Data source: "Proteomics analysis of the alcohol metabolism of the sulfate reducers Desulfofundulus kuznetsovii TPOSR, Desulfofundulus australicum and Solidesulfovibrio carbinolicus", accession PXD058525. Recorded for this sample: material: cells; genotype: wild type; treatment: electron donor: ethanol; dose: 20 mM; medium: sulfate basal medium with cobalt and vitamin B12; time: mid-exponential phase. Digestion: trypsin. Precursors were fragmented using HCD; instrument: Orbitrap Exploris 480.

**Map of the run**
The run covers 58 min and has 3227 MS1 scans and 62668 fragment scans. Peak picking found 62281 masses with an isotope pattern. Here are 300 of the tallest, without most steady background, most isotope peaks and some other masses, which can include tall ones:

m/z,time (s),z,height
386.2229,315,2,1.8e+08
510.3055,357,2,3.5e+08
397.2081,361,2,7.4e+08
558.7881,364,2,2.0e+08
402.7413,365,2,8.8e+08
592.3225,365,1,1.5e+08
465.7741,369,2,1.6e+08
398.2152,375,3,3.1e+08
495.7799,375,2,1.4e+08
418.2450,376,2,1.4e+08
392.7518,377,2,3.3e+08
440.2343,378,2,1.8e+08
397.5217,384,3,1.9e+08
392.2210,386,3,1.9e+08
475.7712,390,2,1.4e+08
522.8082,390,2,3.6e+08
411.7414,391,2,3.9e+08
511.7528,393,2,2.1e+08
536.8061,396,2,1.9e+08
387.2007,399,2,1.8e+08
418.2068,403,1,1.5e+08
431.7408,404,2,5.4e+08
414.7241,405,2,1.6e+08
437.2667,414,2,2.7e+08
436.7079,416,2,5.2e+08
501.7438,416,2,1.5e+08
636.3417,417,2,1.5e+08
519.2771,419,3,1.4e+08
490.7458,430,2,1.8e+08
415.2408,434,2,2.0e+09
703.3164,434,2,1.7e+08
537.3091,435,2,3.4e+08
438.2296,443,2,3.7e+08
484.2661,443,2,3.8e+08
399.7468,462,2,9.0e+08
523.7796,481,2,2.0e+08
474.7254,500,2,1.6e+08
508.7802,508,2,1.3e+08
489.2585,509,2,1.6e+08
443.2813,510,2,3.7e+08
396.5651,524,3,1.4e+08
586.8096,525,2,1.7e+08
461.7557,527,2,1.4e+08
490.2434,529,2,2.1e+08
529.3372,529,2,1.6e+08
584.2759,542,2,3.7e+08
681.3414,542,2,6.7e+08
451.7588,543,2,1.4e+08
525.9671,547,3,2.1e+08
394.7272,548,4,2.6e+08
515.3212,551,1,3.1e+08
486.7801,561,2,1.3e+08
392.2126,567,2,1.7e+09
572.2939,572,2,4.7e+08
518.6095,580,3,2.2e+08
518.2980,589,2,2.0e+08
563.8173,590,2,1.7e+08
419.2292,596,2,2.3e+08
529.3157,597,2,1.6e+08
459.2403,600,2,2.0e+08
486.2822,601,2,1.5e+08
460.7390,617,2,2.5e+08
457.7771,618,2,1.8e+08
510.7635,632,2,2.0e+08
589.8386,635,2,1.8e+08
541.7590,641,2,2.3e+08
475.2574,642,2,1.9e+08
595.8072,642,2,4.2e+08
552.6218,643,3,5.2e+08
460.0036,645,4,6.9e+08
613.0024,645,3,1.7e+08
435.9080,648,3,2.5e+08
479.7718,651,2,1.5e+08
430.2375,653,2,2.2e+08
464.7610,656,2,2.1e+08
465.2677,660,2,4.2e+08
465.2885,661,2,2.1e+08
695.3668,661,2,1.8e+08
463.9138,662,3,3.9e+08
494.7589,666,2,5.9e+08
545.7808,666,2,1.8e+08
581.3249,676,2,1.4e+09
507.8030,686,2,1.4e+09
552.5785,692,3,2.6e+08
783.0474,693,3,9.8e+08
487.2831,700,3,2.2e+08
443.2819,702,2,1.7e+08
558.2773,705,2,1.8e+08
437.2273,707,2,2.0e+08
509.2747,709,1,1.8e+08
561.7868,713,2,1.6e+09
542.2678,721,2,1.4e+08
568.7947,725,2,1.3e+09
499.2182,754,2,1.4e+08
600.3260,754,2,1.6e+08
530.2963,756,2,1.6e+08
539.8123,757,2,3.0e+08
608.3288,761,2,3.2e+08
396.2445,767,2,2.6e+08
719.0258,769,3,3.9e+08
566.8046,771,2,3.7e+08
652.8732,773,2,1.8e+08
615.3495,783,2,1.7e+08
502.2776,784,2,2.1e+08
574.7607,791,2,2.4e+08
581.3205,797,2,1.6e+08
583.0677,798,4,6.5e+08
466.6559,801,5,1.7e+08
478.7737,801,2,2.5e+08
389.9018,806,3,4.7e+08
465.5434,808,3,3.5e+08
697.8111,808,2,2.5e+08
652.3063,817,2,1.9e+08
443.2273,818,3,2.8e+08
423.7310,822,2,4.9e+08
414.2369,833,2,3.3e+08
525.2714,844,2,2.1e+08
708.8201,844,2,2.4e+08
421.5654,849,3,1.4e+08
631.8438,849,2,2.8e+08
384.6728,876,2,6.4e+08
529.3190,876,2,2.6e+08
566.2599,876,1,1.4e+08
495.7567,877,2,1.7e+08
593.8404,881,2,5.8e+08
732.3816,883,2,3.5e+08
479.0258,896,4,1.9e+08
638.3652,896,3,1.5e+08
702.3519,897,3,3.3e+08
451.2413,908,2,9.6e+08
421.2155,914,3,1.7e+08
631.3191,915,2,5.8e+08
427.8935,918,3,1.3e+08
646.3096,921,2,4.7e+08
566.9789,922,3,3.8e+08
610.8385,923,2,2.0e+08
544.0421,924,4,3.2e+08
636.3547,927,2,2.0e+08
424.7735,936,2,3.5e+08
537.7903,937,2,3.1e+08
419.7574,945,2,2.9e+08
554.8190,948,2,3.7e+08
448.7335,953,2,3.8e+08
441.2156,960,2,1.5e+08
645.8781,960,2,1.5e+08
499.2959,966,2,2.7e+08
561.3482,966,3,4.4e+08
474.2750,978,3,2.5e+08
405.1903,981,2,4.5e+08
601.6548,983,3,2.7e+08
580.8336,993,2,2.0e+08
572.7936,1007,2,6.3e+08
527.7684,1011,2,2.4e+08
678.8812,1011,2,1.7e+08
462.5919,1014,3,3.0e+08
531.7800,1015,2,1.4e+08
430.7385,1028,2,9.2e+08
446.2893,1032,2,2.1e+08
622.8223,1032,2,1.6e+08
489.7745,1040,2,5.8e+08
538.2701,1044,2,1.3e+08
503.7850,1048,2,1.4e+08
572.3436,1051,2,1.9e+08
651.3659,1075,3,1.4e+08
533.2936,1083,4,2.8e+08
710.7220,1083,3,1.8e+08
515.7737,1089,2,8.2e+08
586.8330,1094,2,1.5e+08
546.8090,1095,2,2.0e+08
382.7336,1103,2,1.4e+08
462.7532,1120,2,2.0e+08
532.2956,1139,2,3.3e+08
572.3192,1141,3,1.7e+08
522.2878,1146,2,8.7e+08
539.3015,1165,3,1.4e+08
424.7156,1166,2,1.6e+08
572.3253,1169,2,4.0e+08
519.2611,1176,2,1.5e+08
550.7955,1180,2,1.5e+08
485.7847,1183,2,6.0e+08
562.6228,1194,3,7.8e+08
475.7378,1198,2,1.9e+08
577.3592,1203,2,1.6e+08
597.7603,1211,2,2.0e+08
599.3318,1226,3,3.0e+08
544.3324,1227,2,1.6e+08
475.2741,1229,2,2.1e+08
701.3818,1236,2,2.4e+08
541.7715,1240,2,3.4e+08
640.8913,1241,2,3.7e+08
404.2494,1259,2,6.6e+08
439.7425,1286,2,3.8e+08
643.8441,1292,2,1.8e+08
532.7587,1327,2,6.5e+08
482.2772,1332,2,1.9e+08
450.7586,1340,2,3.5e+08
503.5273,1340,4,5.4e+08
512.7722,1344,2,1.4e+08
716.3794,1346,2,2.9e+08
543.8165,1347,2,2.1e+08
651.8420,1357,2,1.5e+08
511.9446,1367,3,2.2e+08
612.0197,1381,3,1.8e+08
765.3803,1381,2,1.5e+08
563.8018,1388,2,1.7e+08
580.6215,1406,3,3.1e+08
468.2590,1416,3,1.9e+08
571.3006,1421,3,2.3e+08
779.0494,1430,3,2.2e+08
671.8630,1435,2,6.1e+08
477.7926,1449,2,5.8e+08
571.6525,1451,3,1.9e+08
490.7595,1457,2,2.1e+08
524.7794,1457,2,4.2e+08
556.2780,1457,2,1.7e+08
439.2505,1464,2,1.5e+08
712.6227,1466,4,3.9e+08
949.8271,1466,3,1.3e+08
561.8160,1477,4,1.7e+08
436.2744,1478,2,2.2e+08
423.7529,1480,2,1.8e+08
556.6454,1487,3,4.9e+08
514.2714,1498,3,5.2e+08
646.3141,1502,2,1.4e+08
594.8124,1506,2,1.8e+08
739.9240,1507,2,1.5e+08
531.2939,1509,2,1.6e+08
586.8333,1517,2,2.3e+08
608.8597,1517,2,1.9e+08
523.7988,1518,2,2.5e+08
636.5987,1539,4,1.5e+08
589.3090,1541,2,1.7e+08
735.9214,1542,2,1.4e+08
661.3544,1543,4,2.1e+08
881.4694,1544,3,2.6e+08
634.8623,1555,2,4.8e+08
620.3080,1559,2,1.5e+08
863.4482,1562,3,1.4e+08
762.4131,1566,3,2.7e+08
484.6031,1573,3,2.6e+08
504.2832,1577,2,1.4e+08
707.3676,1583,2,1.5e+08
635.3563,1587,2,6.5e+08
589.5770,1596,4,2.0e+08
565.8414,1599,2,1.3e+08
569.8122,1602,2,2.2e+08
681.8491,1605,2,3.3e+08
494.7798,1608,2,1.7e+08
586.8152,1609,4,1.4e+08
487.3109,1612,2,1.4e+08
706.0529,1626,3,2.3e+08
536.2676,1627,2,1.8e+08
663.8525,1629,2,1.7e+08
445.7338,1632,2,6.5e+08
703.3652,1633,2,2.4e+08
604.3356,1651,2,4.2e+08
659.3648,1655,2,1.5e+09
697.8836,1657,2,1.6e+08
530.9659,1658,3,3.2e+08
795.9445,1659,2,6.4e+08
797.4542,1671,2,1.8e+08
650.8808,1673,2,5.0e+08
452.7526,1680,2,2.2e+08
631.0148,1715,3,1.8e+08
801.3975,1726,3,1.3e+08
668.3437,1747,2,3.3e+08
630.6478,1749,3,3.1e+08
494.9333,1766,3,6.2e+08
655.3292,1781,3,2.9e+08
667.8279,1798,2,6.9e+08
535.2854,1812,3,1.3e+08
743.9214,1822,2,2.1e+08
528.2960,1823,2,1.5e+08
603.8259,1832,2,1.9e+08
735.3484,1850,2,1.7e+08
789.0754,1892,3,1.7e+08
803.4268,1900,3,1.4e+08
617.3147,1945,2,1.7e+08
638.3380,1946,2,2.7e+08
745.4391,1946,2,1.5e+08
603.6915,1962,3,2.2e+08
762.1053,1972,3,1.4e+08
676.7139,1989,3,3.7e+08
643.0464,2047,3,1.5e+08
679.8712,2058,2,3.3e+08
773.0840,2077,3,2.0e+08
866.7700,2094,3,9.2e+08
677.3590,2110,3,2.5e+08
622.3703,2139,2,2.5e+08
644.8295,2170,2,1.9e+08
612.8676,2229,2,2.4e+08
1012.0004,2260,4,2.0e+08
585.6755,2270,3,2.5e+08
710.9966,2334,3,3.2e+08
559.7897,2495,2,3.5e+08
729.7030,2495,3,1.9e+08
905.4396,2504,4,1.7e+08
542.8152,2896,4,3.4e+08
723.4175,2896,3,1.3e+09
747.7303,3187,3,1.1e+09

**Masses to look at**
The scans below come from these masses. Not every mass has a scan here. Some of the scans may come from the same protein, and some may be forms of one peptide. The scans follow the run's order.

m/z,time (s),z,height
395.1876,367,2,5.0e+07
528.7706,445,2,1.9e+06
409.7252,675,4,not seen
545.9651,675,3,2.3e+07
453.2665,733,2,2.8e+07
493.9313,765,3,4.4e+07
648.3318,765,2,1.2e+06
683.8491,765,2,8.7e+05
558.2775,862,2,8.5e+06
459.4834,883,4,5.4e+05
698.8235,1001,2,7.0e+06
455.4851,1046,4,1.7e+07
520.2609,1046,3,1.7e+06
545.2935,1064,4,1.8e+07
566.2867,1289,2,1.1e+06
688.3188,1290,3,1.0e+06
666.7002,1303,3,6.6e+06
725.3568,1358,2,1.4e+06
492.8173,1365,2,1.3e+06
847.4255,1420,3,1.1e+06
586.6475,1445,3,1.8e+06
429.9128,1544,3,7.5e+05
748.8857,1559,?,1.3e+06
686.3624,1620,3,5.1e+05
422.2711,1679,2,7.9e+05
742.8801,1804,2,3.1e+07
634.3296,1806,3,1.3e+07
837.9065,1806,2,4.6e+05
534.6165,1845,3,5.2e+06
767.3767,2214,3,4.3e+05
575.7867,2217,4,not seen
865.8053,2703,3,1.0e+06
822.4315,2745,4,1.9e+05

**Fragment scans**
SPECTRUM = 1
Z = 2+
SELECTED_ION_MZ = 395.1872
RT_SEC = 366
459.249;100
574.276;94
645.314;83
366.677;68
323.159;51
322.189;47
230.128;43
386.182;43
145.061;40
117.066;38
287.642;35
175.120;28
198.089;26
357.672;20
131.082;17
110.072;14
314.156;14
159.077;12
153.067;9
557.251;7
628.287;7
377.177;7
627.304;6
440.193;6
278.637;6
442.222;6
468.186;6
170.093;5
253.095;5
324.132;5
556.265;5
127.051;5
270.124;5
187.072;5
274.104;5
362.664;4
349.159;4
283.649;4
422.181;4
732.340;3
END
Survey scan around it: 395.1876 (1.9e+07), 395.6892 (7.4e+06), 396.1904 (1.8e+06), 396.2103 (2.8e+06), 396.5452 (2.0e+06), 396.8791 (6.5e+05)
Candidate sequences:
1. GSADHFR [very high]
From: Glycine acetyltransferase (C3Y92_01700, A0A4V0YQE5, Solidesulfovibrio carbinolicus)
Annotation: y3 at 459.25, y4 at 574.28, y5 at 645.31, y6^2 at 366.68, y5^2 at 323.16, y2 at 322.19, precursor-18^2 at 386.18, b2 at 145.06, a2 at 117.07, y4^2 at 287.64, y1 at 175.12, b3-18 at 198.09, y6-18^2 at 357.67, int(SA-28) at 131.08, immonium H at 110.07, y5-18^2 at 314.16, int(SA) at 159.08, y4-17 at 557.25, y5-17 at 628.29, y5-18 at 627.30, a5 at 440.19, y4-18^2 at 278.64, y3-17 at 442.22, b5 at 468.19, int(DH) at 253.10, int(ADH) at 324.13, y4-18 at 556.27, b2-18 at 127.05, int(AD) at 187.07, int(SAD) at 274.10, y6 at 732.34

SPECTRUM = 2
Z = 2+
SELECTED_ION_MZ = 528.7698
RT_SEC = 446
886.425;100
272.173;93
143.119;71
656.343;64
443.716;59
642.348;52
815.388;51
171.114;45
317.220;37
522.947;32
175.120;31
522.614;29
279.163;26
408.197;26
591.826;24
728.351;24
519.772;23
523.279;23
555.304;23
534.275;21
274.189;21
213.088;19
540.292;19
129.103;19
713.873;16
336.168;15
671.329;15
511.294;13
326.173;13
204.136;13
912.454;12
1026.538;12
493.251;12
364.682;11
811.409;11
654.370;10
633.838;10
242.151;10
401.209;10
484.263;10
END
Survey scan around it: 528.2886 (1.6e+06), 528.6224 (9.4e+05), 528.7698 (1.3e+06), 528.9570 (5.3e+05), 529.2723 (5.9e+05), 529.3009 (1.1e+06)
Candidate sequences:
1. AVASGHMEVR [very high]
From: Class I SAM-dependent methyltransferase (C3Y92_12025, A0A4P6I264, Solidesulfovibrio carbinolicus)
Annotation: y8 at 886.43, a2 at 143.12, y8^2 at 443.72, y7 at 815.39, b2 at 171.11, y1 at 175.12, y7^2 at 408.20, y6 at 728.35, y4 at 534.28, y2 at 274.19, y5^2 at 336.17, y5 at 671.33, y9^2 at 493.25, y6^2 at 364.68, b3 at 242.15
Further peaks fit a co-eluting peptide: RQGAAAVTGVDREPR, 3+, precursor 528.29. Ions: y2 at 272.17, b5 at 484.26, b6 at 555.30, b7 at 654.37, b11 at 1026.54

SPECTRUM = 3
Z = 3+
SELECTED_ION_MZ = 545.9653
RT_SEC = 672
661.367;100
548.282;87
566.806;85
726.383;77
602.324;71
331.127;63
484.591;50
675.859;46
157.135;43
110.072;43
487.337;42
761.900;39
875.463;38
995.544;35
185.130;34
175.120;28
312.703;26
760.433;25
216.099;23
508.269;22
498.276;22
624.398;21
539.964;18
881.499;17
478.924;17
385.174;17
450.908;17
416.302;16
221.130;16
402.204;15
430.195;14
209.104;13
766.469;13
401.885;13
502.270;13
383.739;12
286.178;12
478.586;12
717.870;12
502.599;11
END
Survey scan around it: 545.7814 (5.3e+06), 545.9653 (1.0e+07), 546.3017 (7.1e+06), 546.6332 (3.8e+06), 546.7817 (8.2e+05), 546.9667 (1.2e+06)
Candidate sequences:
1. LATFAHNDAAHALKR [very high]
From: Glycine acetyltransferase (C3Y92_01700, A0A4V0YQE5, Solidesulfovibrio carbinolicus)
Annotation: y10^2 at 566.81, y13^2 at 726.38, y11^2 at 602.32, y13^3 at 484.59, y12^2 at 675.86, a2 at 157.14, immonium H at 110.07, y4 at 487.34, y14^2 at 761.90, y9 at 995.54, b2 at 185.13, y1 at 175.12, y5^2 at 312.70, y14^3 at 508.27, y9^2 at 498.28, y5 at 624.40, precursor-18^3 at 539.96, y8 at 881.50, y12^3 at 450.91, y3 at 416.30, int(AH) at 209.10, y7 at 766.47, y7^2 at 383.74, b3 at 286.18, y13-17^2 at 717.87
Further peaks fit a co-eluting peptide: TNDVLGTTNR, 2+, precursor 545.78. Ions: b2 at 216.10, b3 at 331.13, b4 at 430.20, y5 at 548.28, y6 at 661.37, y7 at 760.43, y8 at 875.46

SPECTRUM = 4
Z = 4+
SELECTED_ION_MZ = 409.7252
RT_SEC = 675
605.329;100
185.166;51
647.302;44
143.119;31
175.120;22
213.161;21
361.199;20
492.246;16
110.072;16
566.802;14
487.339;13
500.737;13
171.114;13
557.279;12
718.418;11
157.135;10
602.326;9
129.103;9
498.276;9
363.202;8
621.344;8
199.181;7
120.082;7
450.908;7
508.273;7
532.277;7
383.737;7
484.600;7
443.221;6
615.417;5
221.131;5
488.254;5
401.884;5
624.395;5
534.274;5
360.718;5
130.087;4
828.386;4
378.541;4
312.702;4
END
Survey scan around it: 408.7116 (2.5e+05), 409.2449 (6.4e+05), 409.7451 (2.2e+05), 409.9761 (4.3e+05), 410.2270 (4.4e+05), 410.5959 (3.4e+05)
The same neutral mass as scan 3, in a different charge state and at about the same time. Shared peaks include scan 3's y5, y5^2, y7^2, y9^2, y10^2, y11^2, y12^3 and y14^3.
Candidate sequences:
1. LATFAHNDAAHALKR [very high]
From: Glycine acetyltransferase (C3Y92_01700, A0A4V0YQE5, Solidesulfovibrio carbinolicus)
Annotation: y1 at 175.12, immonium H at 110.07, y10^2 at 566.80, y4 at 487.34, a2 at 157.14, y11^2 at 602.33, y9^2 at 498.28, immonium F at 120.08, y12^3 at 450.91, y14^3 at 508.27, y7^2 at 383.74, y11^3 at 401.88, y5 at 624.40, y5^2 at 312.70

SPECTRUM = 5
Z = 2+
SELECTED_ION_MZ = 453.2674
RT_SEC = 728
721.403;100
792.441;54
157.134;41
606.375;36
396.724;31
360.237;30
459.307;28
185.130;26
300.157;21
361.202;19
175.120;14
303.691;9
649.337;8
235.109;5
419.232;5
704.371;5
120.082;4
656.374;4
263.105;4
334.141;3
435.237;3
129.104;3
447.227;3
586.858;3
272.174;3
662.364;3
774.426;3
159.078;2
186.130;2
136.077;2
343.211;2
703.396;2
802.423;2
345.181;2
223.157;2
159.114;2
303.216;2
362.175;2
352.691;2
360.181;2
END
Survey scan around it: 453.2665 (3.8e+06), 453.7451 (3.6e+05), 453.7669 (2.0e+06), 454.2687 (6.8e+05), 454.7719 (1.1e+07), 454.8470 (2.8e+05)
Candidate sequences:
1. LADFVGKR [very high]
From: Glycine acetyltransferase (C3Y92_01700, A0A4V0YQE5, Solidesulfovibrio carbinolicus)
Annotation: y6 at 721.40, y7 at 792.44, a2 at 157.13, y5 at 606.38, y7^2 at 396.72, y3 at 360.24, y4 at 459.31, b2 at 185.13, b3 at 300.16, y6^2 at 361.20, y1 at 175.12, y5^2 at 303.69, int(DF-28) at 235.11, a4 at 419.23, y6-17 at 704.37, immonium F at 120.08, int(DF) at 263.11, int(ADF) at 334.14, b4 at 447.23, y7-18 at 774.43, y3-17 at 343.21, y6-18 at 703.40, y2 at 303.22, int(DFV) at 362.18, y6-17^2 at 352.69

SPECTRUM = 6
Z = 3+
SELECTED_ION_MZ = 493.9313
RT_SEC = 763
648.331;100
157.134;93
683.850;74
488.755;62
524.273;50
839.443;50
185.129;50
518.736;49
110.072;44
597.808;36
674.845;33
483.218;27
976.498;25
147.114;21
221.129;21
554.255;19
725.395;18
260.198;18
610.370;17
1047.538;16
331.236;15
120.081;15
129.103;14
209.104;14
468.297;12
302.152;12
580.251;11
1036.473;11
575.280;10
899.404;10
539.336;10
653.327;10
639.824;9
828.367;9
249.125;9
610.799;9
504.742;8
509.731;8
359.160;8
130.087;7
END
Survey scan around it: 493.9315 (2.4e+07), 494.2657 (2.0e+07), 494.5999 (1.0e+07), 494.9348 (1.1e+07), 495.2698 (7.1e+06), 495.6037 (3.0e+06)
Relative to scan 4, this peptide measures about 156.10 Da lighter. Shifted by that mass, divided by the ion's charge: that scan's y4 to 331.24 (y3 here), y5 to 468.30 (y4 here), y10^2 to 488.76 (y9^2 here), y11^2 to 524.27 (y10^2 here).
Candidate sequences:
1. LATFAHNDAAHALK [very high]
From: Glycine acetyltransferase (C3Y92_01700, A0A4V0YQE5, Solidesulfovibrio carbinolicus)
Annotation: y12^2 at 648.33, a2 at 157.13, y13^2 at 683.85, y9^2 at 488.76, y10^2 at 524.27, y8 at 839.44, b2 at 185.13, immonium H at 110.07, y11^2 at 597.81, y13-18^2 at 674.85, y9 at 976.50, y1 at 147.11, int(TF-28) at 221.13, y7 at 725.40, y2 at 260.20, y6 at 610.37, y10 at 1047.54, y3 at 331.24, immonium F at 120.08, y1-18 at 129.10, int(AH) at 209.10, y4 at 468.30, b11^2 at 575.28, y5 at 539.34, y12-17^2 at 639.82, int(TF) at 249.13, b12^2 at 610.80, y1-17 at 130.09

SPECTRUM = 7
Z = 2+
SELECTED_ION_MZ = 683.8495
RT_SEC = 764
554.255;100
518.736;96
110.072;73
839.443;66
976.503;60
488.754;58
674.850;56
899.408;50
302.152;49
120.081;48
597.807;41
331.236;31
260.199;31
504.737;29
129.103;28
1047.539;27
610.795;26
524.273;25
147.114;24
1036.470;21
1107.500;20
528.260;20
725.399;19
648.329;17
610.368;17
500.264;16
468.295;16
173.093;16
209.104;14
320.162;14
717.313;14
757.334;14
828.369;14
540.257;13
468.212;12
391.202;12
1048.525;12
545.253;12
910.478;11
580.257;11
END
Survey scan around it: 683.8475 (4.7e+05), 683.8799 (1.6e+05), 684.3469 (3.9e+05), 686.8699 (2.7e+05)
Relative to scan 6, this peptide measures about 113.09 Da lighter. The two peak together, so the shorter may have broken off the longer in the ion source. Recurring here: that scan's y7, y8, y9, y9^2, y10, y10^2, y11^2 and y12^2. Shifted by that mass, divided by the ion's charge: that scan's b11^2 to 518.74 (b10^2 here), b12^2 to 554.26 (b11^2 here).
Candidate sequences:
1. ATFAHNDAAHALK [very high]
From: Glycine acetyltransferase (C3Y92_01700, A0A4V0YQE5, Solidesulfovibrio carbinolicus)
Annotation: b11^2 at 554.26, b10^2 at 518.74, immonium H at 110.07, y8 at 839.44, y9 at 976.50, y9^2 at 488.75, precursor-18^2 at 674.85, b9 at 899.41, b3-18 at 302.15, immonium F at 120.08, y11^2 at 597.81, y3 at 331.24, y2 at 260.20, y1-18 at 129.10, y10 at 1047.54, b12^2 at 610.80, y10^2 at 524.27, y1 at 147.11, b10 at 1036.47, b11 at 1107.50, b5 at 528.26, y7 at 725.40, y12^2 at 648.33, y6 at 610.37, a5 at 500.26, y4 at 468.30, b2 at 173.09, int(AH) at 209.10, b3 at 320.16, b7 at 757.33, b8 at 828.37, b4 at 391.20, b11-18^2 at 545.25

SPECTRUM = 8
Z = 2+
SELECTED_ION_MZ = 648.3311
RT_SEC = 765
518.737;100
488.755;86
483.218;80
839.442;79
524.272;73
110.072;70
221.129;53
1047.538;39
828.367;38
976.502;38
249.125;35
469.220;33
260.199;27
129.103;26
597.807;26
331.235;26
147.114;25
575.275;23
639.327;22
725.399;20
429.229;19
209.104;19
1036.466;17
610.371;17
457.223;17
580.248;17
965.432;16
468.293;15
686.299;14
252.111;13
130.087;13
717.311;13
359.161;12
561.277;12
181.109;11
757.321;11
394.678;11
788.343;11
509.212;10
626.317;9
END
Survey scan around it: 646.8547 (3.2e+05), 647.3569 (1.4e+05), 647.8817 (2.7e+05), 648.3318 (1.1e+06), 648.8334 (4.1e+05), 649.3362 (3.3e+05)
Against scan 7, this peptide measures about 71.04 Da lighter. The two peak together, so the shorter may have broken off the longer in the ion source. Shared peaks include that scan's y6, y7, y8, y9, y9^2, y10, y10^2 and y11^2. Shifted by that mass: scan 7's b3 to 249.13 (b2 here), b5 to 457.22 (b4 here), b7 to 686.30 (b6 here), b9 to 828.37 (b8 here), b10 to 965.43 (b9 here).
Candidate sequences:
1. TFAHNDAAHALK [very high]
From: Glycine acetyltransferase (C3Y92_01700, A0A4V0YQE5, Solidesulfovibrio carbinolicus)
Annotation: b10^2 at 518.74, y9^2 at 488.76, b9^2 at 483.22, y8 at 839.44, y10^2 at 524.27, immonium H at 110.07, a2 at 221.13, y10 at 1047.54, b8 at 828.37, y9 at 976.50, b2 at 249.13, y2 at 260.20, y1-18 at 129.10, y11^2 at 597.81, y3 at 331.24, y1 at 147.11, b11^2 at 575.28, precursor-18^2 at 639.33, y7 at 725.40, a4 at 429.23, int(AH) at 209.10, b10 at 1036.47, y6 at 610.37, b4 at 457.22, b9 at 965.43, y4 at 468.29, b6 at 686.30, int(HN) at 252.11, y1-17 at 130.09, int(AH-28) at 181.11

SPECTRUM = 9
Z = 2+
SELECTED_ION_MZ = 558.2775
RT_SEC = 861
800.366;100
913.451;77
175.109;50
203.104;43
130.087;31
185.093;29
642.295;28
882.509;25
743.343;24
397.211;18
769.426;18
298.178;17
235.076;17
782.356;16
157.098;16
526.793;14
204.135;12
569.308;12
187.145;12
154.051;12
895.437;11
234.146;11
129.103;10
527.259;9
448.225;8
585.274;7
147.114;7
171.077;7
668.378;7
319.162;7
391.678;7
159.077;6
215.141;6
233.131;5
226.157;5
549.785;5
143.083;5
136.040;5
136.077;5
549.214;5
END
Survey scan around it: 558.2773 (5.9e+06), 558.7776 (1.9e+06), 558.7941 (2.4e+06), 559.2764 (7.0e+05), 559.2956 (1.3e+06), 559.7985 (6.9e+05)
Candidate sequences:
1. TTLGTGGMYSK [very high]
From: Glutamate 5-kinase (proB, A0A4P6HXC3, Solidesulfovibrio carbinolicus)
Annotation: y8 at 800.37, y9 at 913.45, a2 at 175.11, b2 at 203.10, y1-17 at 130.09, b2-18 at 185.09, y6 at 642.30, y7 at 743.34, y3 at 397.21, b3-18 at 298.18, y8-18 at 782.36, int(TL-28) at 187.15, y9-18 at 895.44, y2 at 234.15, y1-18 at 129.10, y9-18^2 at 448.23, y5 at 585.27, y1 at 147.11, y8-18^2 at 391.68, int(GT) at 159.08, int(TL) at 215.14, immonium Y at 136.08
Further peaks fit a co-eluting peptide: SM(ox)LTVHIDGK, 2+, precursor 558.79. Ions: y2 at 204.14, b2 at 235.08, y3 at 319.16, y5 at 569.31, y6 at 668.38, y7 at 769.43, y8 at 882.51

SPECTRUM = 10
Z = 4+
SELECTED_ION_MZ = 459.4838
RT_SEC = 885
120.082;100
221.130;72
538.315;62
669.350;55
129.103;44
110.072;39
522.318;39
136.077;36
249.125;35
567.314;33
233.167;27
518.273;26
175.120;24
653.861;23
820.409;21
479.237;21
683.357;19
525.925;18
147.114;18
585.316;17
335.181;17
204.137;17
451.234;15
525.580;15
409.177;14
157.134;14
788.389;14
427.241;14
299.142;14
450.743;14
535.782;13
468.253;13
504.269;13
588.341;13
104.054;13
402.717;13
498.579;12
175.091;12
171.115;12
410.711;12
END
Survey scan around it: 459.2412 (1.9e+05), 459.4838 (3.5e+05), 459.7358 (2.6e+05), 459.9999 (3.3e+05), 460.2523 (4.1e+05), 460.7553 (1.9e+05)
Candidate sequences:
1. FLSGNM(ox)VLHHHLEER [very high]
From: Glycine acetyltransferase (C3Y92_01700, A0A4V0YQE5, Solidesulfovibrio carbinolicus)
Annotation: immonium F at 120.08, immonium H at 110.07, a2 at 233.17, y1 at 175.12, y6 at 820.41, y7^2 at 479.24, y5 at 683.36, y9^2 at 585.32, y13^3 at 525.58, y8^2 at 535.78, immonium M at 104.05, y6^2 at 410.71

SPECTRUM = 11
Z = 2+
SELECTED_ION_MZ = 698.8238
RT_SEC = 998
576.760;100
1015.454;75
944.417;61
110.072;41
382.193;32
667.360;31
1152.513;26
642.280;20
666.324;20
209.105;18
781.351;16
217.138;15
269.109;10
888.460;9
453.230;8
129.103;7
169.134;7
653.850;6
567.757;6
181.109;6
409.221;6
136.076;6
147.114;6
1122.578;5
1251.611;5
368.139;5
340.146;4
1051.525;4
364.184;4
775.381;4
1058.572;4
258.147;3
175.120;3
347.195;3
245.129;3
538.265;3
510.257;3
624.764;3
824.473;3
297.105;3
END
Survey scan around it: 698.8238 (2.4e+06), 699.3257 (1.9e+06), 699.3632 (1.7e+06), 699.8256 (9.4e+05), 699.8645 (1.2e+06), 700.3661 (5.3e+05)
Candidate sequences:
1. IMHAYDQEFSR [very high]
From: Glutamate 5-kinase (proB, A0A4P6HXC3, Solidesulfovibrio carbinolicus)
Annotation: y9^2 at 576.76, y8 at 1015.45, y7 at 944.42, immonium H at 110.07, b3 at 382.19, y9 at 1152.51, y10^2 at 642.28, y5 at 666.32, int(HA) at 209.11, y6 at 781.35, a2 at 217.14, int(MH) at 269.11, b4 at 453.23, y9-18^2 at 567.76, int(HA-28) at 181.11, y3 at 409.22, immonium Y at 136.08, int(MHA) at 340.15, b3-18 at 364.18, y1 at 175.12, y4 at 538.27
Further peaks fit a co-eluting peptide: M(ox)TRLEQIYAEK, 2+, precursor 699.36. Ions: y1 at 147.11, y3 at 347.20, y4 at 510.26, b6 at 775.38, b7 at 888.46, b8 at 1051.53, b10 at 1251.61

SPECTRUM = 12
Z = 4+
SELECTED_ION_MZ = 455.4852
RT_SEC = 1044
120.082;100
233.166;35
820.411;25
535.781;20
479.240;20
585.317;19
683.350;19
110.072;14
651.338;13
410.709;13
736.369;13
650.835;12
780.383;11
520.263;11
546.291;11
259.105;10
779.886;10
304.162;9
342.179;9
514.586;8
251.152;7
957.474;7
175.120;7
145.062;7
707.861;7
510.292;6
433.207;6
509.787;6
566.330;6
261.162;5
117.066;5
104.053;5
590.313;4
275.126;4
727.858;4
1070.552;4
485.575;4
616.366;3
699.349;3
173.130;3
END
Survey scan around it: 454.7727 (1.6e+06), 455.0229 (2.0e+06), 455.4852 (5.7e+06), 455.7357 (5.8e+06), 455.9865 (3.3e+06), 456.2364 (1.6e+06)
Compared with scan 10, the neutral mass is about 15.99 Da lighter. The peaks in common include scan 10's y1, y5, y6, y6^2, y7^2, y8^2 and y9^2.
Candidate sequences:
1. FLSGNMVLHHHLEER [very high]
From: Glycine acetyltransferase (C3Y92_01700, A0A4V0YQE5, Solidesulfovibrio carbinolicus)
Annotation: immonium F at 120.08, a2 at 233.17, y6 at 820.41, y8^2 at 535.78, y7^2 at 479.24, y9^2 at 585.32, y5 at 683.35, immonium H at 110.07, y10^2 13C at 651.34, y6^2 at 410.71, y12^2 at 736.37, y10^2 at 650.84, y13^2 13C at 780.38, y13^3 at 520.26, y4 at 546.29, int(SGN) at 259.11, y13^2 at 779.89, y2 at 304.16, y5^2 at 342.18, int(LH) at 251.15, y7 at 957.47, y1 at 175.12, int(SG) at 145.06, y11^2 at 707.86, y3 at 433.21, b2 at 261.16, int(SG-28) at 117.07, immonium M at 104.05, int(HH) at 275.13, y12-17^2 at 727.86, y8 at 1070.55, y11-17^2 at 699.35

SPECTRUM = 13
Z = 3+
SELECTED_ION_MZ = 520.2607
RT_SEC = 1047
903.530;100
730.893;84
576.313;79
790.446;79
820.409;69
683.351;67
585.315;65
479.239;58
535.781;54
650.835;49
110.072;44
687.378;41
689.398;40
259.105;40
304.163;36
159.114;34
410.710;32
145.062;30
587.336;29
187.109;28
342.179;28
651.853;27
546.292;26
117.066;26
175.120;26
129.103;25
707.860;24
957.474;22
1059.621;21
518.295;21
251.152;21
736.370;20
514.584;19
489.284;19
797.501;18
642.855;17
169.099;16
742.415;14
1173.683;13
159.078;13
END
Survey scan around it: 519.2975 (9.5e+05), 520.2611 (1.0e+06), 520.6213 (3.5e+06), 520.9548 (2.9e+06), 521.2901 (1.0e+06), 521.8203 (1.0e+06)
Against scan 12, the neutral mass is about 260.15 Da lighter. The two peak together, so the shorter may have broken off the longer in the ion source. Recurring here: that scan's y6^2, y7, y7^2, y8^2, y9^2, y10^2, y11^2 and y12^2.
Candidate sequences:
1. SGNMVLHHHLEER [very high]
From: Glycine acetyltransferase (C3Y92_01700, A0A4V0YQE5, Solidesulfovibrio carbinolicus)
Annotation: y9-18^2 at 576.31, y6 at 820.41, y5 at 683.35, y9^2 at 585.32, y7^2 at 479.24, y8^2 at 535.78, y10^2 at 650.84, immonium H at 110.07, b3 at 259.11, y2 at 304.16, y6^2 at 410.71, b2 at 145.06, y5^2 at 342.18, y4 at 546.29, a2 at 117.07, y1 at 175.12, y11^2 at 707.86, y7 at 957.47, int(LH) at 251.15, y12^2 at 736.37, precursor-17^3 at 514.58

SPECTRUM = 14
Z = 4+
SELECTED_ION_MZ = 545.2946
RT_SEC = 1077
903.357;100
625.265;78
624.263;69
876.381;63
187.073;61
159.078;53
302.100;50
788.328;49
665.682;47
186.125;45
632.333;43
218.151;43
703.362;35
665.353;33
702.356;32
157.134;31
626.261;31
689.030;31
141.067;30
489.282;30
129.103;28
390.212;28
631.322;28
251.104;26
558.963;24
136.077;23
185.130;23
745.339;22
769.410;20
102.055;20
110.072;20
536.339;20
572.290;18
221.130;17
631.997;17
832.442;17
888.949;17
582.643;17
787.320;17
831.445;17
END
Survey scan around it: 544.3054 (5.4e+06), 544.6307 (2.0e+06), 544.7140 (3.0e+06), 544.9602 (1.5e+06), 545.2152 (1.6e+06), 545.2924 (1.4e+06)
Relative to scan 3, this peptide measures about 542.28 Da heavier. The peaks in common include that scan's b2. Moved by the same mass, divided by the ion's charge: scan 3's y9^2 to 769.41 (y14^2 here), y13^3 to 665.35 (y18^3 here), y14^3 to 689.03 (y19^3 here).
Candidate sequences:
1. LATFAHNDAAHALKRVEDAK [moderate]
From: Glycine acetyltransferase (C3Y92_01700, A0A4V0YQE5, Solidesulfovibrio carbinolicus), if the peptide is right
Annotation: y18^3 13C at 665.68, y2 at 218.15, y18^3 at 665.35, a2 at 157.13, y19^3 at 689.03, y1-18 at 129.10, y15^3 at 558.96, b2 at 185.13, y14^2 at 769.41, immonium E at 102.06, immonium H at 110.07, y16^3 at 582.64

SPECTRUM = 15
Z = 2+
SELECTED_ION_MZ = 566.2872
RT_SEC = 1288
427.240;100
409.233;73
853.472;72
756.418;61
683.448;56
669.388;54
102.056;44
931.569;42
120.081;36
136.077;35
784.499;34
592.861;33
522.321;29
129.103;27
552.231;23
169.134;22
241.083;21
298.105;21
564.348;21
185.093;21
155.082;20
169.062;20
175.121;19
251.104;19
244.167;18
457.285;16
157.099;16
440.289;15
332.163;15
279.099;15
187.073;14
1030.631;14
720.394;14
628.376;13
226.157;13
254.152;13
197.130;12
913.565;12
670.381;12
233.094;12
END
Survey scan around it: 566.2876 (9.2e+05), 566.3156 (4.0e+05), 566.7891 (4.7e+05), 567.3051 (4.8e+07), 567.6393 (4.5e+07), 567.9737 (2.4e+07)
Candidate sequences:
1. YDPSFLPHR [very high]
From: Glutamate 5-kinase (proB, A0A4P6HXC3, Solidesulfovibrio carbinolicus)
Annotation: y7^2 at 427.24, y3 at 409.23, y7 at 853.47, y6 at 756.42, y5 at 669.39, immonium F at 120.08, immonium Y at 136.08, y4 at 522.32, int(PS) at 185.09, y1 at 175.12, a2 at 251.10, int(PS-28) at 157.10, int(PSF) at 332.16, b2 at 279.10

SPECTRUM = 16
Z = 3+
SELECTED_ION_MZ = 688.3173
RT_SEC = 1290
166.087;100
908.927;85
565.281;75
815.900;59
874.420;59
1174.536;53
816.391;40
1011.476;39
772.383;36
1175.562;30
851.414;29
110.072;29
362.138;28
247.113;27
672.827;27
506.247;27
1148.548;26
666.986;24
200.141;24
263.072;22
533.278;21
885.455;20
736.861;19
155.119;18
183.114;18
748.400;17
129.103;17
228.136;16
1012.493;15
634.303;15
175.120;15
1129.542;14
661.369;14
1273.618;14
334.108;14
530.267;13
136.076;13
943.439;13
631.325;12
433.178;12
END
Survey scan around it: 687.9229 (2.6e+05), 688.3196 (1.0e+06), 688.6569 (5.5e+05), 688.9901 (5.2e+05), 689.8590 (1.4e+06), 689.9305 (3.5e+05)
Candidate sequences:
1. VM(ox)DASAQAVYHWGTGPGGSR [high]
From: Glycine acetyltransferase (C3Y92_01700, A0A4V0YQE5, Solidesulfovibrio carbinolicus)
Annotation: y18^2 at 908.93, y16^2 at 815.90, y9 at 874.42, y11 at 1174.54, y10 at 1011.48, y15^2 at 772.38, y17^2 at 851.41, immonium H at 110.07, b3 at 362.14, b2 at 247.11, y13^2 at 672.83, y10^2 at 506.25, precursor-64^3 at 666.99, int(M(ox)D) at 263.07, y14^2 at 736.86, b2-64 at 183.11, y1 at 175.12, y12 at 1273.62, int(M(ox)DA) at 334.11, y6 at 530.27, immonium Y at 136.08, y7 at 631.33, b4 at 433.18

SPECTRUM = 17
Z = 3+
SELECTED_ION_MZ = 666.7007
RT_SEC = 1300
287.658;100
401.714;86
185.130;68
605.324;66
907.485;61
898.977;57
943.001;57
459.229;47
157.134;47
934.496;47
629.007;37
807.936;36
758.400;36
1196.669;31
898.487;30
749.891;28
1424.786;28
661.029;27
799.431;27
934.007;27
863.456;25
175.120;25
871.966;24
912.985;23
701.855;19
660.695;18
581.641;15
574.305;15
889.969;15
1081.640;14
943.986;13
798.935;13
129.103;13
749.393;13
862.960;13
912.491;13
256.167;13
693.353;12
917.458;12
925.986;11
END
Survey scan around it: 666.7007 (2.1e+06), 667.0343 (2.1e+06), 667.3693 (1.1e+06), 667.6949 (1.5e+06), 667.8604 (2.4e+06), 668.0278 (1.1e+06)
Candidate sequences:
1. IAAQVLLTRDDLDNRER [very high]
From: Glutamate 5-kinase (proB, A0A4P6HXC3, Solidesulfovibrio carbinolicus)
Annotation: y4^2 at 287.66, y6^2 at 401.71, b2 at 185.13, y15^3 at 605.32, y15^2 at 907.49, y15-17^2 at 898.98, y16^2 at 943.00, y7^2 at 459.23, a2 at 157.13, y16-17^2 at 934.50, y16^3 at 629.01, y13^2 at 807.94, y12^2 at 758.40, b11 at 1196.67, y15-18^2 at 898.49, y12-17^2 at 749.89, b13 at 1424.79, precursor-17^3 at 661.03, y14-17^2 at 863.46, y1 at 175.12, y14^2 at 871.97, b16^2 13C at 912.99, y11^2 at 701.86, precursor-18^3 at 660.70, y4 at 574.31, b10 at 1081.64, y13-18^2 at 798.94, y12-18^2 at 749.39, y14-18^2 at 862.96, b16^2 at 912.49, b3 at 256.17

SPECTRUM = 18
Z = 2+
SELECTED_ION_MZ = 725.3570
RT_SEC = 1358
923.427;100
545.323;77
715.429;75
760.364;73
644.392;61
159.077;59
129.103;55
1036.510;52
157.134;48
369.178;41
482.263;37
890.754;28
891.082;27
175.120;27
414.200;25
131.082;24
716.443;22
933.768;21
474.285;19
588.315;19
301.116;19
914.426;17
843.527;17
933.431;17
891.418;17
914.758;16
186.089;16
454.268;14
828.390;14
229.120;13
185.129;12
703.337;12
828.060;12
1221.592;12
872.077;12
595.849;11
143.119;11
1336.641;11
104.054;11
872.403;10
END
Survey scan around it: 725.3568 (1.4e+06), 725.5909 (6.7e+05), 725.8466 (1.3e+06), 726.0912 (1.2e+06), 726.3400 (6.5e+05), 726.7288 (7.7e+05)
Candidate sequences:
1. IDGQLYGDINGER [very high]
From: NADH-quinone oxidoreductase subunit F (C3Y92_18625, A0A4P6HQZ2, Solidesulfovibrio carbinolicus)
Annotation: y8 at 923.43, y7 at 760.36, y9 at 1036.51, y1 at 175.12, b4 at 414.20, y5 at 588.32, int(DGQ) at 301.12, b2 at 229.12, y6 at 703.34, y11 at 1221.59

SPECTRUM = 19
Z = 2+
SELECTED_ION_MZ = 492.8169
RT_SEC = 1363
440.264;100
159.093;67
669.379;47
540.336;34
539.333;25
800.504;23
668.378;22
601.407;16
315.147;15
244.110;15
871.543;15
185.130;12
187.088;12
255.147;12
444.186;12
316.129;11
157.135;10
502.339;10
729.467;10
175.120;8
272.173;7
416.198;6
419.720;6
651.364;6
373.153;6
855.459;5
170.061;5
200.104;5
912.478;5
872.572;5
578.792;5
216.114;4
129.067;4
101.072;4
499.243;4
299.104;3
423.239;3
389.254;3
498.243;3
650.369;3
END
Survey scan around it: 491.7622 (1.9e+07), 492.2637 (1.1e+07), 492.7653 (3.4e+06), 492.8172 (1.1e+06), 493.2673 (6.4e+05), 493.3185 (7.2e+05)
Candidate sequences:
1. IAAQVLLTR [very high]
From: Glutamate 5-kinase (proB, A0A4P6HXC3, Solidesulfovibrio carbinolicus)
Annotation: y7 at 800.50, y5 at 601.41, y8 at 871.54, b2 at 185.13, a2 at 157.14, y4 at 502.34, y6 at 729.47, y1 at 175.12, immonium Q at 101.07, y3 at 389.25
Further peaks fit a co-eluting peptide: AGWEVPAPR, 2+, precursor 491.76. Ions: b2 at 129.07, y2 at 272.17, b3 at 315.15, y4 at 440.26, y5 at 539.33, y6 at 668.38

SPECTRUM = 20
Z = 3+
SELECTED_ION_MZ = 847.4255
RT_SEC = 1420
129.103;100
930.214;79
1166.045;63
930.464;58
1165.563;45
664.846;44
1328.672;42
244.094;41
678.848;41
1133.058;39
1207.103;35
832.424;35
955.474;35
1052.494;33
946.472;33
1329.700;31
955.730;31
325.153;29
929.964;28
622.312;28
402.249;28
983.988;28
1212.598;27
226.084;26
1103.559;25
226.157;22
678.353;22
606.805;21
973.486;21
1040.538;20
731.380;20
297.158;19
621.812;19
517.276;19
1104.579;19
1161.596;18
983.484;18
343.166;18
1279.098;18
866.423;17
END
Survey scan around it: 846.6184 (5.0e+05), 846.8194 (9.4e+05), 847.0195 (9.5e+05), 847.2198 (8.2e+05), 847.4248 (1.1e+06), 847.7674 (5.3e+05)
Candidate sequences:
1. KFWLAYHHEPQGTLTVDDGAVR [high]
From: Glutamate 5-kinase (proB, A0A4P6HXC3, Solidesulfovibrio carbinolicus)
Annotation: y13^2 at 664.85, y13 at 1328.67, int(DGA) at 244.09, y20^2 at 1133.06, y8 at 832.42, b16-17^2 at 946.47, y4 at 402.25, y18^2 13C at 983.99, b9 at 1212.60, y11 at 1103.56, b9^2 at 606.81, y7 at 731.38, y5 at 517.28, y18^2 at 983.48, y16^2 at 866.42

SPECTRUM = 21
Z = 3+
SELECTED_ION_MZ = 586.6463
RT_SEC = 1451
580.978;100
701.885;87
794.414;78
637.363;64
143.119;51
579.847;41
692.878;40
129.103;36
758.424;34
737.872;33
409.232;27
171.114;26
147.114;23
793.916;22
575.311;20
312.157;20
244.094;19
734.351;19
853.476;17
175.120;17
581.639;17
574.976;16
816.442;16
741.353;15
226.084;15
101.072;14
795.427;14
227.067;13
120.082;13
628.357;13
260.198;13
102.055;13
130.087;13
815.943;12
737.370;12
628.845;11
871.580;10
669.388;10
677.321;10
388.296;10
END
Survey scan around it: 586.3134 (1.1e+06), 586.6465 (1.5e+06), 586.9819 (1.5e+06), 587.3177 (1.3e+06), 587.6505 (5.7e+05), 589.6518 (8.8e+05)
Candidate sequences:
1. AVLGERYDPSFLPHR isolated at M+1 [high]
From: Glutamate 5-kinase (proB, A0A4P6HXC3, Solidesulfovibrio carbinolicus)
Annotation: y13^2 13C at 794.41, a2 at 143.12, y12^2 13C at 737.87, y3 at 409.23, b2 at 171.11, y13^2 at 793.92, y7 at 853.48, y1 at 175.12, immonium F at 120.08, immonium E at 102.06, y12^2 at 737.37, y5 at 669.39

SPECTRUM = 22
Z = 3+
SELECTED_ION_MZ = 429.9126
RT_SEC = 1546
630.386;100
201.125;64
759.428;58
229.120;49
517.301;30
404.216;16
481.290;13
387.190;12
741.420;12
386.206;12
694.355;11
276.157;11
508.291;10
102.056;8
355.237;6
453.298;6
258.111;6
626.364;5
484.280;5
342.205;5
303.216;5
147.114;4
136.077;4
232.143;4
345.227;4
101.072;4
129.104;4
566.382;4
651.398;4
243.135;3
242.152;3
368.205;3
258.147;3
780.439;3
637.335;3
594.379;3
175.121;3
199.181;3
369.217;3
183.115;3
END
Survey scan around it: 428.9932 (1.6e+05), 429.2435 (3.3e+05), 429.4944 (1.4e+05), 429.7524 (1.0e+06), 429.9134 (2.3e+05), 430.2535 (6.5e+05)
Candidate sequences:
1. RPGGILGEYIGR [very high]
From: Class I SAM-dependent methyltransferase (C3Y92_12025, A0A4P6I264, Solidesulfovibrio carbinolicus)
Annotation: b5 at 481.29, y6 at 694.36, y4 at 508.29, immonium E at 102.06, a5 at 453.30, immonium Y at 136.08, y2 at 232.14, y3 at 345.23, a6 at 566.38, b7 at 651.40, b4 at 368.21, b8 at 780.44, y5 at 637.34, b6 at 594.38, y1 at 175.12

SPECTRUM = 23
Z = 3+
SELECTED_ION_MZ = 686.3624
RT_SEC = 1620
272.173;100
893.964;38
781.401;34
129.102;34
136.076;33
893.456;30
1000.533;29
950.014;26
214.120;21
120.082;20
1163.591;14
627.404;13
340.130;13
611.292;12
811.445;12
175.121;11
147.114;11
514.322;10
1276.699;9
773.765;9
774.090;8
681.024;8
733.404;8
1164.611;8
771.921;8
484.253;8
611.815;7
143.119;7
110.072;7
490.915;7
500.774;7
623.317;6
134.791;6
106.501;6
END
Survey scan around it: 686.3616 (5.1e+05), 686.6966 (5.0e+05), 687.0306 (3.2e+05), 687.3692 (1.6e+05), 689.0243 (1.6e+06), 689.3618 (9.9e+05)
Candidate sequences:
1. RLIMIGSNDYLGLSHDPR [high]
From: Glycine acetyltransferase (C3Y92_01700, A0A4V0YQE5, Solidesulfovibrio carbinolicus)
Annotation: y2 at 272.17, b16^2 13C at 893.96, y7 at 781.40, immonium Y at 136.08, b16^2 at 893.46, b9 at 1000.53, b10 at 1163.59, b5 at 627.40, int(SHD) at 340.13, y5 at 611.29, y1 at 175.12, b4 at 514.32, b11 at 1276.70, immonium H at 110.07, b9^2 at 500.77

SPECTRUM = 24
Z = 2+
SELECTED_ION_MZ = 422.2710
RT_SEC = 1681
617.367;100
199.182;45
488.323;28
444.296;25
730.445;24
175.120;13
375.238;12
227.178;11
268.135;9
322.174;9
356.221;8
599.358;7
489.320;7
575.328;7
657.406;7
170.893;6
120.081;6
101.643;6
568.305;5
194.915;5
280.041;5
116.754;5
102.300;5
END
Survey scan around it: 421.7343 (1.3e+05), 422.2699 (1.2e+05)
Candidate sequences:
1. LLELLSR [high]
2. LLEILSR [very low]
From: NADH-quinone oxidoreductase subunit F (C3Y92_18625, A0A4P6HQZ2, Solidesulfovibrio carbinolicus)
Annotation (best match): y5 at 617.37, a2 at 199.18, y4 at 488.32, y6 at 730.45, y1 at 175.12, y3 at 375.24, b2 at 227.18, b3 at 356.22, y5-18 at 599.36

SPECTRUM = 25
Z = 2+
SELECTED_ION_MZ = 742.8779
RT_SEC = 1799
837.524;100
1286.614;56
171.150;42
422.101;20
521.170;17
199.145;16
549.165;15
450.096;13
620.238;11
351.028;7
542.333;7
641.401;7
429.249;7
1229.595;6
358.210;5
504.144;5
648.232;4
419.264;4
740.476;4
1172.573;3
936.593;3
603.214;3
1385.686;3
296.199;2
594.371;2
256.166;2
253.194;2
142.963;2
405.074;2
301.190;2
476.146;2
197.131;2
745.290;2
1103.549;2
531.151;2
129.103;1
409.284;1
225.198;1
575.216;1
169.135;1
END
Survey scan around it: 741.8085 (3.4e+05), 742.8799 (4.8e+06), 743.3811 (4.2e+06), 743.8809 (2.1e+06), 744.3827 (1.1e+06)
Candidate sequences:
1. APVVIDEGAEEMPK [low]
From: Transcriptional regulatory protein (SAMN02745219_00440, A0A1M6BLR6, Desulfofundulus thermosubterraneus), if the peptide is right
Annotation: y1-18 at 129.10

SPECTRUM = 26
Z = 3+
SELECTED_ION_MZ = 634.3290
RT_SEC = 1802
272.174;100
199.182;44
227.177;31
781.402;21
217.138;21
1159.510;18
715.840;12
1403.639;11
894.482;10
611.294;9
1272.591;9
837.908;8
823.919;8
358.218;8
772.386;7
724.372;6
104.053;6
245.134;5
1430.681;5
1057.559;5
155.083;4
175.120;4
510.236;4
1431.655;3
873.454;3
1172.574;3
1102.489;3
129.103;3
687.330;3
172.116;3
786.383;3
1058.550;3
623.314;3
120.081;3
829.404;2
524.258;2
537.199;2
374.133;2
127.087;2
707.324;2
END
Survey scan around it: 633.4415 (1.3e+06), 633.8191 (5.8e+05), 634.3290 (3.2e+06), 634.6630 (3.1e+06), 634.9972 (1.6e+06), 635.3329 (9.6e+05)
Relative to scan 23, the neutral mass is about 156.10 Da lighter. Recurring here: scan 23's y1, y2, y5 and y7. Shifted by that mass: that scan's b4 to 358.22 (b3 here).
Candidate sequences:
1. LIMIGSNDYLGLSHDPR [very high]
From: Glycine acetyltransferase (C3Y92_01700, A0A4V0YQE5, Solidesulfovibrio carbinolicus)
Annotation: y2 at 272.17, a2 at 199.18, b2 at 227.18, y7 at 781.40, int(IM-28) at 217.14, y13^2 at 715.84, y8 at 894.48, y5 at 611.29, y15^2 at 837.91, b3 at 358.22, y14^2 at 772.39, y6 at 724.37, immonium M at 104.05, int(IM) at 245.13, y13 at 1430.68, y9 at 1057.56, y1 at 175.12, y10 at 1172.57, y12^2 at 687.33, y15-17^2 at 829.40, y4 at 524.26, int(GSND) at 374.13, y13-17^2 at 707.32

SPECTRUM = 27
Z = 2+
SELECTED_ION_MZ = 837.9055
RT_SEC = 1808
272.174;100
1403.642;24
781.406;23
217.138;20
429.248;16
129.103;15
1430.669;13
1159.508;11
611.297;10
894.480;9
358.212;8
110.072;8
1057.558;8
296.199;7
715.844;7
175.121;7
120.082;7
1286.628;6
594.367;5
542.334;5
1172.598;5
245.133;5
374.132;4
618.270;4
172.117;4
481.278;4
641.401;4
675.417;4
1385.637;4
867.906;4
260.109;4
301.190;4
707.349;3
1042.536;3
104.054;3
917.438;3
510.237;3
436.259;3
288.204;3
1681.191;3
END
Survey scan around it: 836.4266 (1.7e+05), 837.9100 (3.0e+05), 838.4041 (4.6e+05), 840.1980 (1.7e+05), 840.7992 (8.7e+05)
Against scan 26, this peptide measures about 226.17 Da lighter. The two peak together, so the shorter may have broken off the longer in the ion source. The peaks in common include scan 26's y2, y5, y7, y8, y9, y10, y13 and y13^2.
Candidate sequences:
1. MIGSNDYLGLSHDPR [very high]
From: Glycine acetyltransferase (C3Y92_01700, A0A4V0YQE5, Solidesulfovibrio carbinolicus)
Annotation: y2 at 272.17, b13 at 1403.64, y7 at 781.41, a2 at 217.14, y13 at 1430.67, y5 at 611.30, y8 at 894.48, immonium H at 110.07, y9 at 1057.56, y13^2 at 715.84, y1 at 175.12, y11 at 1286.63, y10 at 1172.60, b2 at 245.13, int(GSND) at 374.13, b6 at 618.27, b13-18 at 1385.64, y6-17 at 707.35, immonium M at 104.05

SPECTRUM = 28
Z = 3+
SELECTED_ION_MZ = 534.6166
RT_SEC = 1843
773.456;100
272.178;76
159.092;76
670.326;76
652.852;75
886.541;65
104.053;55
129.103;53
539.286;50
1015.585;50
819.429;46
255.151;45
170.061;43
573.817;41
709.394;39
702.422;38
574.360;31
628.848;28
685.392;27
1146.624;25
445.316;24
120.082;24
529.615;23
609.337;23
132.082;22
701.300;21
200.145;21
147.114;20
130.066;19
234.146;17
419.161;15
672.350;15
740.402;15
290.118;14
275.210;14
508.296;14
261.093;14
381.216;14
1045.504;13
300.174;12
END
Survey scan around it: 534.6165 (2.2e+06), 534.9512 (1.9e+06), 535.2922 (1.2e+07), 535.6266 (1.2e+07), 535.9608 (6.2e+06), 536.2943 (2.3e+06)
Candidate sequences:
1. ITDKVDFIMGTFSK [very high]
From: Glycine acetyltransferase (C3Y92_01700, A0A4V0YQE5, Solidesulfovibrio carbinolicus)
Annotation: y6 at 670.33, immonium M at 104.05, y1-18 at 129.10, y5 at 539.29, b7 at 819.43, immonium F at 120.08, y1 at 147.11, y2 at 234.15, int(MGT) at 290.12, y3 at 381.22, y9 at 1045.50
Further peaks fit a co-eluting peptide: WLSAMELAQEGLKK, 3+, precursor 535.29. Ions: y2 at 275.21, b2 at 300.17, y4 at 445.32, y5 at 574.36, y6 at 702.42, y7 at 773.46, y8 at 886.54, y9 at 1015.59, y10 at 1146.62

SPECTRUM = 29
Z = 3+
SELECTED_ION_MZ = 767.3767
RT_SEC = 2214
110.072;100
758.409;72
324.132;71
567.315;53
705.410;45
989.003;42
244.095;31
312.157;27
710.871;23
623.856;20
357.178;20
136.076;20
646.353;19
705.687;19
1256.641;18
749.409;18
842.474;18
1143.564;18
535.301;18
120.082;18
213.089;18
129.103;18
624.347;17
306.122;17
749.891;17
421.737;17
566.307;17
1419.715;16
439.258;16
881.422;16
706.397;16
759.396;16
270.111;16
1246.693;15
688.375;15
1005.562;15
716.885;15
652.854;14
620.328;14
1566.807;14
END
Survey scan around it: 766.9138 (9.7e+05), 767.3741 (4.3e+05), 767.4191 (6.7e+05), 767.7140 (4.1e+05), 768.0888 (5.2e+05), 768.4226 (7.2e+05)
Candidate sequences:
1. DAHPDVVFYLDDAHGLGVFGR [high]
From: Glycine acetyltransferase (C3Y92_01700, A0A4V0YQE5, Solidesulfovibrio carbinolicus)
Annotation: immonium H at 110.07, b3 at 324.13, y7 at 705.41, y18^2 at 989.00, int(PDV) at 312.16, immonium Y at 136.08, y12 at 1256.64, y8 at 842.47, y11 at 1143.56, y5 at 535.30, immonium F at 120.08, int(PD) at 213.09, b3-18 at 306.12, y8^2 at 421.74, y13 at 1419.72, b8 at 881.42, y7-17 at 688.38

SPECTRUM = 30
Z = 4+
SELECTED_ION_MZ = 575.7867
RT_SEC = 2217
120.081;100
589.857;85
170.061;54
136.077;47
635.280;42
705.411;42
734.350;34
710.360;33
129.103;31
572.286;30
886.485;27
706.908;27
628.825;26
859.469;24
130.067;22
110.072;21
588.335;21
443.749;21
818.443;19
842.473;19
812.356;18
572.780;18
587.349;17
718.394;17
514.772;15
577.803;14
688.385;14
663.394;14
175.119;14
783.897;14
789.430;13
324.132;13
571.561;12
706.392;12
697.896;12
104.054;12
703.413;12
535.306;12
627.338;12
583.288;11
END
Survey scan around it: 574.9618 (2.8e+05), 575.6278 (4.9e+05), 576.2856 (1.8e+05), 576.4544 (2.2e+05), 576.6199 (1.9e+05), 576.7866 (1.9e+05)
The same neutral mass as scan 29, in a different charge state and at about the same time. The peaks in common include scan 29's b3, y5, y7 and y8.
Candidate sequences:
1. DAHPDVVFYLDDAHGLGVFGR [very high]
From: Glycine acetyltransferase (C3Y92_01700, A0A4V0YQE5, Solidesulfovibrio carbinolicus)
Annotation: immonium F at 120.08, immonium Y at 136.08, b6 at 635.28, y7 at 705.41, b7 at 734.35, y13^2 at 710.36, y11^2 at 572.29, y12^2 at 628.83, immonium H at 110.07, y8 at 842.47, y10^2 at 514.77, y7-17 at 688.39, y1 at 175.12, y14^2 at 783.90, b3 at 324.13, y5 at 535.31

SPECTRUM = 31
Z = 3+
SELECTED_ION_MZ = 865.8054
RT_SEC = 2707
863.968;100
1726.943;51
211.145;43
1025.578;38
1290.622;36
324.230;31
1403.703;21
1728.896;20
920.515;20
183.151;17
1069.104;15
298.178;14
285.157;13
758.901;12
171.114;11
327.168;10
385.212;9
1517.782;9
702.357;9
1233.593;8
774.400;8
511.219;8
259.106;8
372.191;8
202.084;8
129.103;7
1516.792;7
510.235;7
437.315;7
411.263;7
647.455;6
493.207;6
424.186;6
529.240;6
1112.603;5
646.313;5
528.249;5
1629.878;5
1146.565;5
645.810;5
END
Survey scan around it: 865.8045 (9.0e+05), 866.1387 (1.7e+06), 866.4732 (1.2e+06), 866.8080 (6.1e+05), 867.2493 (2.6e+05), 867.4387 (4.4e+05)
Candidate sequences:
1. IGNSSSPIIPIIIGSDEKAFFFSR [very high]
From: Glycine acetyltransferase (C3Y92_01700, A0A4V0YQE5, Solidesulfovibrio carbinolicus)
Annotation: y15^2 at 863.97, y15 at 1726.94, int(PI) at 211.15, y18^2 at 1025.58, y11 at 1290.62, int(PII) at 324.23, y12 at 1403.70, y16^2 at 920.52, int(PI-28) at 183.15, y19^2 at 1069.10, int(SPI) at 298.18, b3 at 285.16, y13^2 at 758.90, b2 at 171.11, int(SSPI) at 385.21, y13 13C at 1517.78, y12^2 at 702.36, y10 at 1233.59, y6 at 774.40, int(GNS) at 259.11, b4 at 372.19, int(NS) at 202.08, y13 at 1516.79, int(IIPI) at 437.32, int(SPII) at 411.26, int(PIIPII) at 647.46, y20^2 at 1112.60, y11^2 13C at 646.31, b6-18 at 528.25, y14 at 1629.88, y9 at 1146.57, y11^2 at 645.81

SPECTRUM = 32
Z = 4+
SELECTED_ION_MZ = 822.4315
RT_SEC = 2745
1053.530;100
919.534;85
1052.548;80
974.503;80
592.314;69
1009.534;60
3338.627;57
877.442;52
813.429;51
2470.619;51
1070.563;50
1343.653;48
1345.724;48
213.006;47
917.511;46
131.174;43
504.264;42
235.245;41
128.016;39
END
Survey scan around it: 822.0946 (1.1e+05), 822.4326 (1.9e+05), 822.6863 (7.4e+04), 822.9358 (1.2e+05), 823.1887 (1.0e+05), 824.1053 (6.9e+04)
Candidate sequences: not identified

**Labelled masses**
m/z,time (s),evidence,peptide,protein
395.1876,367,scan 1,GSADHFR,Glycine acetyltransferase (A0A4V0YQE5)
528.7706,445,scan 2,AVASGHMEVR,Class I SAM-dependent methyltransferase (A0A4P6I264)
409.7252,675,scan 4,LATFAHNDAAHALKR,Glycine acetyltransferase (A0A4V0YQE5)
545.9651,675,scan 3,LATFAHNDAAHALKR,Glycine acetyltransferase (A0A4V0YQE5)
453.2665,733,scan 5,LADFVGKR,Glycine acetyltransferase (A0A4V0YQE5)
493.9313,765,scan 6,LATFAHNDAAHALK,Glycine acetyltransferase (A0A4V0YQE5)
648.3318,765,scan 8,TFAHNDAAHALK,Glycine acetyltransferase (A0A4V0YQE5)
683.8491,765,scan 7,ATFAHNDAAHALK,Glycine acetyltransferase (A0A4V0YQE5)
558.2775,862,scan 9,TTLGTGGMYSK,proB
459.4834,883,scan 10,FLSGNM(ox)VLHHHLEER,Glycine acetyltransferase (A0A4V0YQE5)
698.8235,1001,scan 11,IMHAYDQEFSR,proB
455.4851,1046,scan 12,FLSGNMVLHHHLEER,Glycine acetyltransferase (A0A4V0YQE5)
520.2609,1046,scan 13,SGNMVLHHHLEER,Glycine acetyltransferase (A0A4V0YQE5)
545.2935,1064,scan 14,LATFAHNDAAHALKRVEDAK (uncertain),"Glycine acetyltransferase (A0A4V0YQE5), if the peptide is right"
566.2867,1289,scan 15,YDPSFLPHR,proB
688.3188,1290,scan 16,VM(ox)DASAQAVYHWGTGPGGSR,Glycine acetyltransferase (A0A4V0YQE5)
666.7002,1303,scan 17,IAAQVLLTRDDLDNRER,proB
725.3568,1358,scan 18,IDGQLYGDINGER,NADH-quinone oxidoreductase subunit F (A0A4P6HQZ2)
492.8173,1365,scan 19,IAAQVLLTR,proB
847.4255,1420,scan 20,KFWLAYHHEPQGTLTVDDGAVR,proB
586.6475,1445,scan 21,AVLGERYDPSFLPHR isolated at M+1,proB
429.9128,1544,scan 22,RPGGILGEYIGR,Class I SAM-dependent methyltransferase (A0A4P6I264)
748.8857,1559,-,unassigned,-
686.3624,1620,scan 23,RLIMIGSNDYLGLSHDPR,Glycine acetyltransferase (A0A4V0YQE5)
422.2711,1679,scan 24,LLELLSR,NADH-quinone oxidoreductase subunit F (A0A4P6HQZ2)
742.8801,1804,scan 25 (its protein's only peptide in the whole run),APVVIDEGAEEMPK (uncertain),"Transcriptional regulatory protein (A0A1M6BLR6), if the peptide is right (rests on one peptide)"
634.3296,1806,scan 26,LIMIGSNDYLGLSHDPR,Glycine acetyltransferase (A0A4V0YQE5)
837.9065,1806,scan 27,MIGSNDYLGLSHDPR,Glycine acetyltransferase (A0A4V0YQE5)
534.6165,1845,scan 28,ITDKVDFIMGTFSK,Glycine acetyltransferase (A0A4V0YQE5)
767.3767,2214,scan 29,DAHPDVVFYLDDAHGLGVFGR,Glycine acetyltransferase (A0A4V0YQE5)
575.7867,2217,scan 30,DAHPDVVFYLDDAHGLGVFGR,Glycine acetyltransferase (A0A4V0YQE5)
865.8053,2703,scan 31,IGNSSSPIIPIIIGSDEKAFFFSR,Glycine acetyltransferase (A0A4V0YQE5)
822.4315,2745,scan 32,unassigned,-

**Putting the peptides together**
- Scans 1, 3, 4, 5, 6, 7, 8, 10, 12, 13, 16, 23, 26, 27, 28, 29, 30 and 31: 15 peptides of Glycine acetyltransferase (C3Y92_01700, A0A4V0YQE5, Solidesulfovibrio carbinolicus). These scans cover residues 43-103, 150-164, 202-222, 226-246 and 322-345 of its 426 residues. Scan 14 may belong here too.
- Scans 2 and 22: 2 peptides of Class I SAM-dependent methyltransferase (C3Y92_12025, A0A4P6I264, Solidesulfovibrio carbinolicus). These scans cover residues 17-28 and 96-105 of its 217 residues.
- Scans 9, 11, 15, 17, 19, 20 and 21: 7 peptides of Glutamate 5-kinase (proB, A0A4P6HXC3, Solidesulfovibrio carbinolicus). These scans cover residues 70-84, 95-105, 109-125, 219-229 and 278-299 of its 383 residues.
- Scans 18 and 24: 2 peptides of NADH-quinone oxidoreductase subunit F (C3Y92_18625, A0A4P6HQZ2, Solidesulfovibrio carbinolicus). These scans cover residues 57-76 of its 80 residues.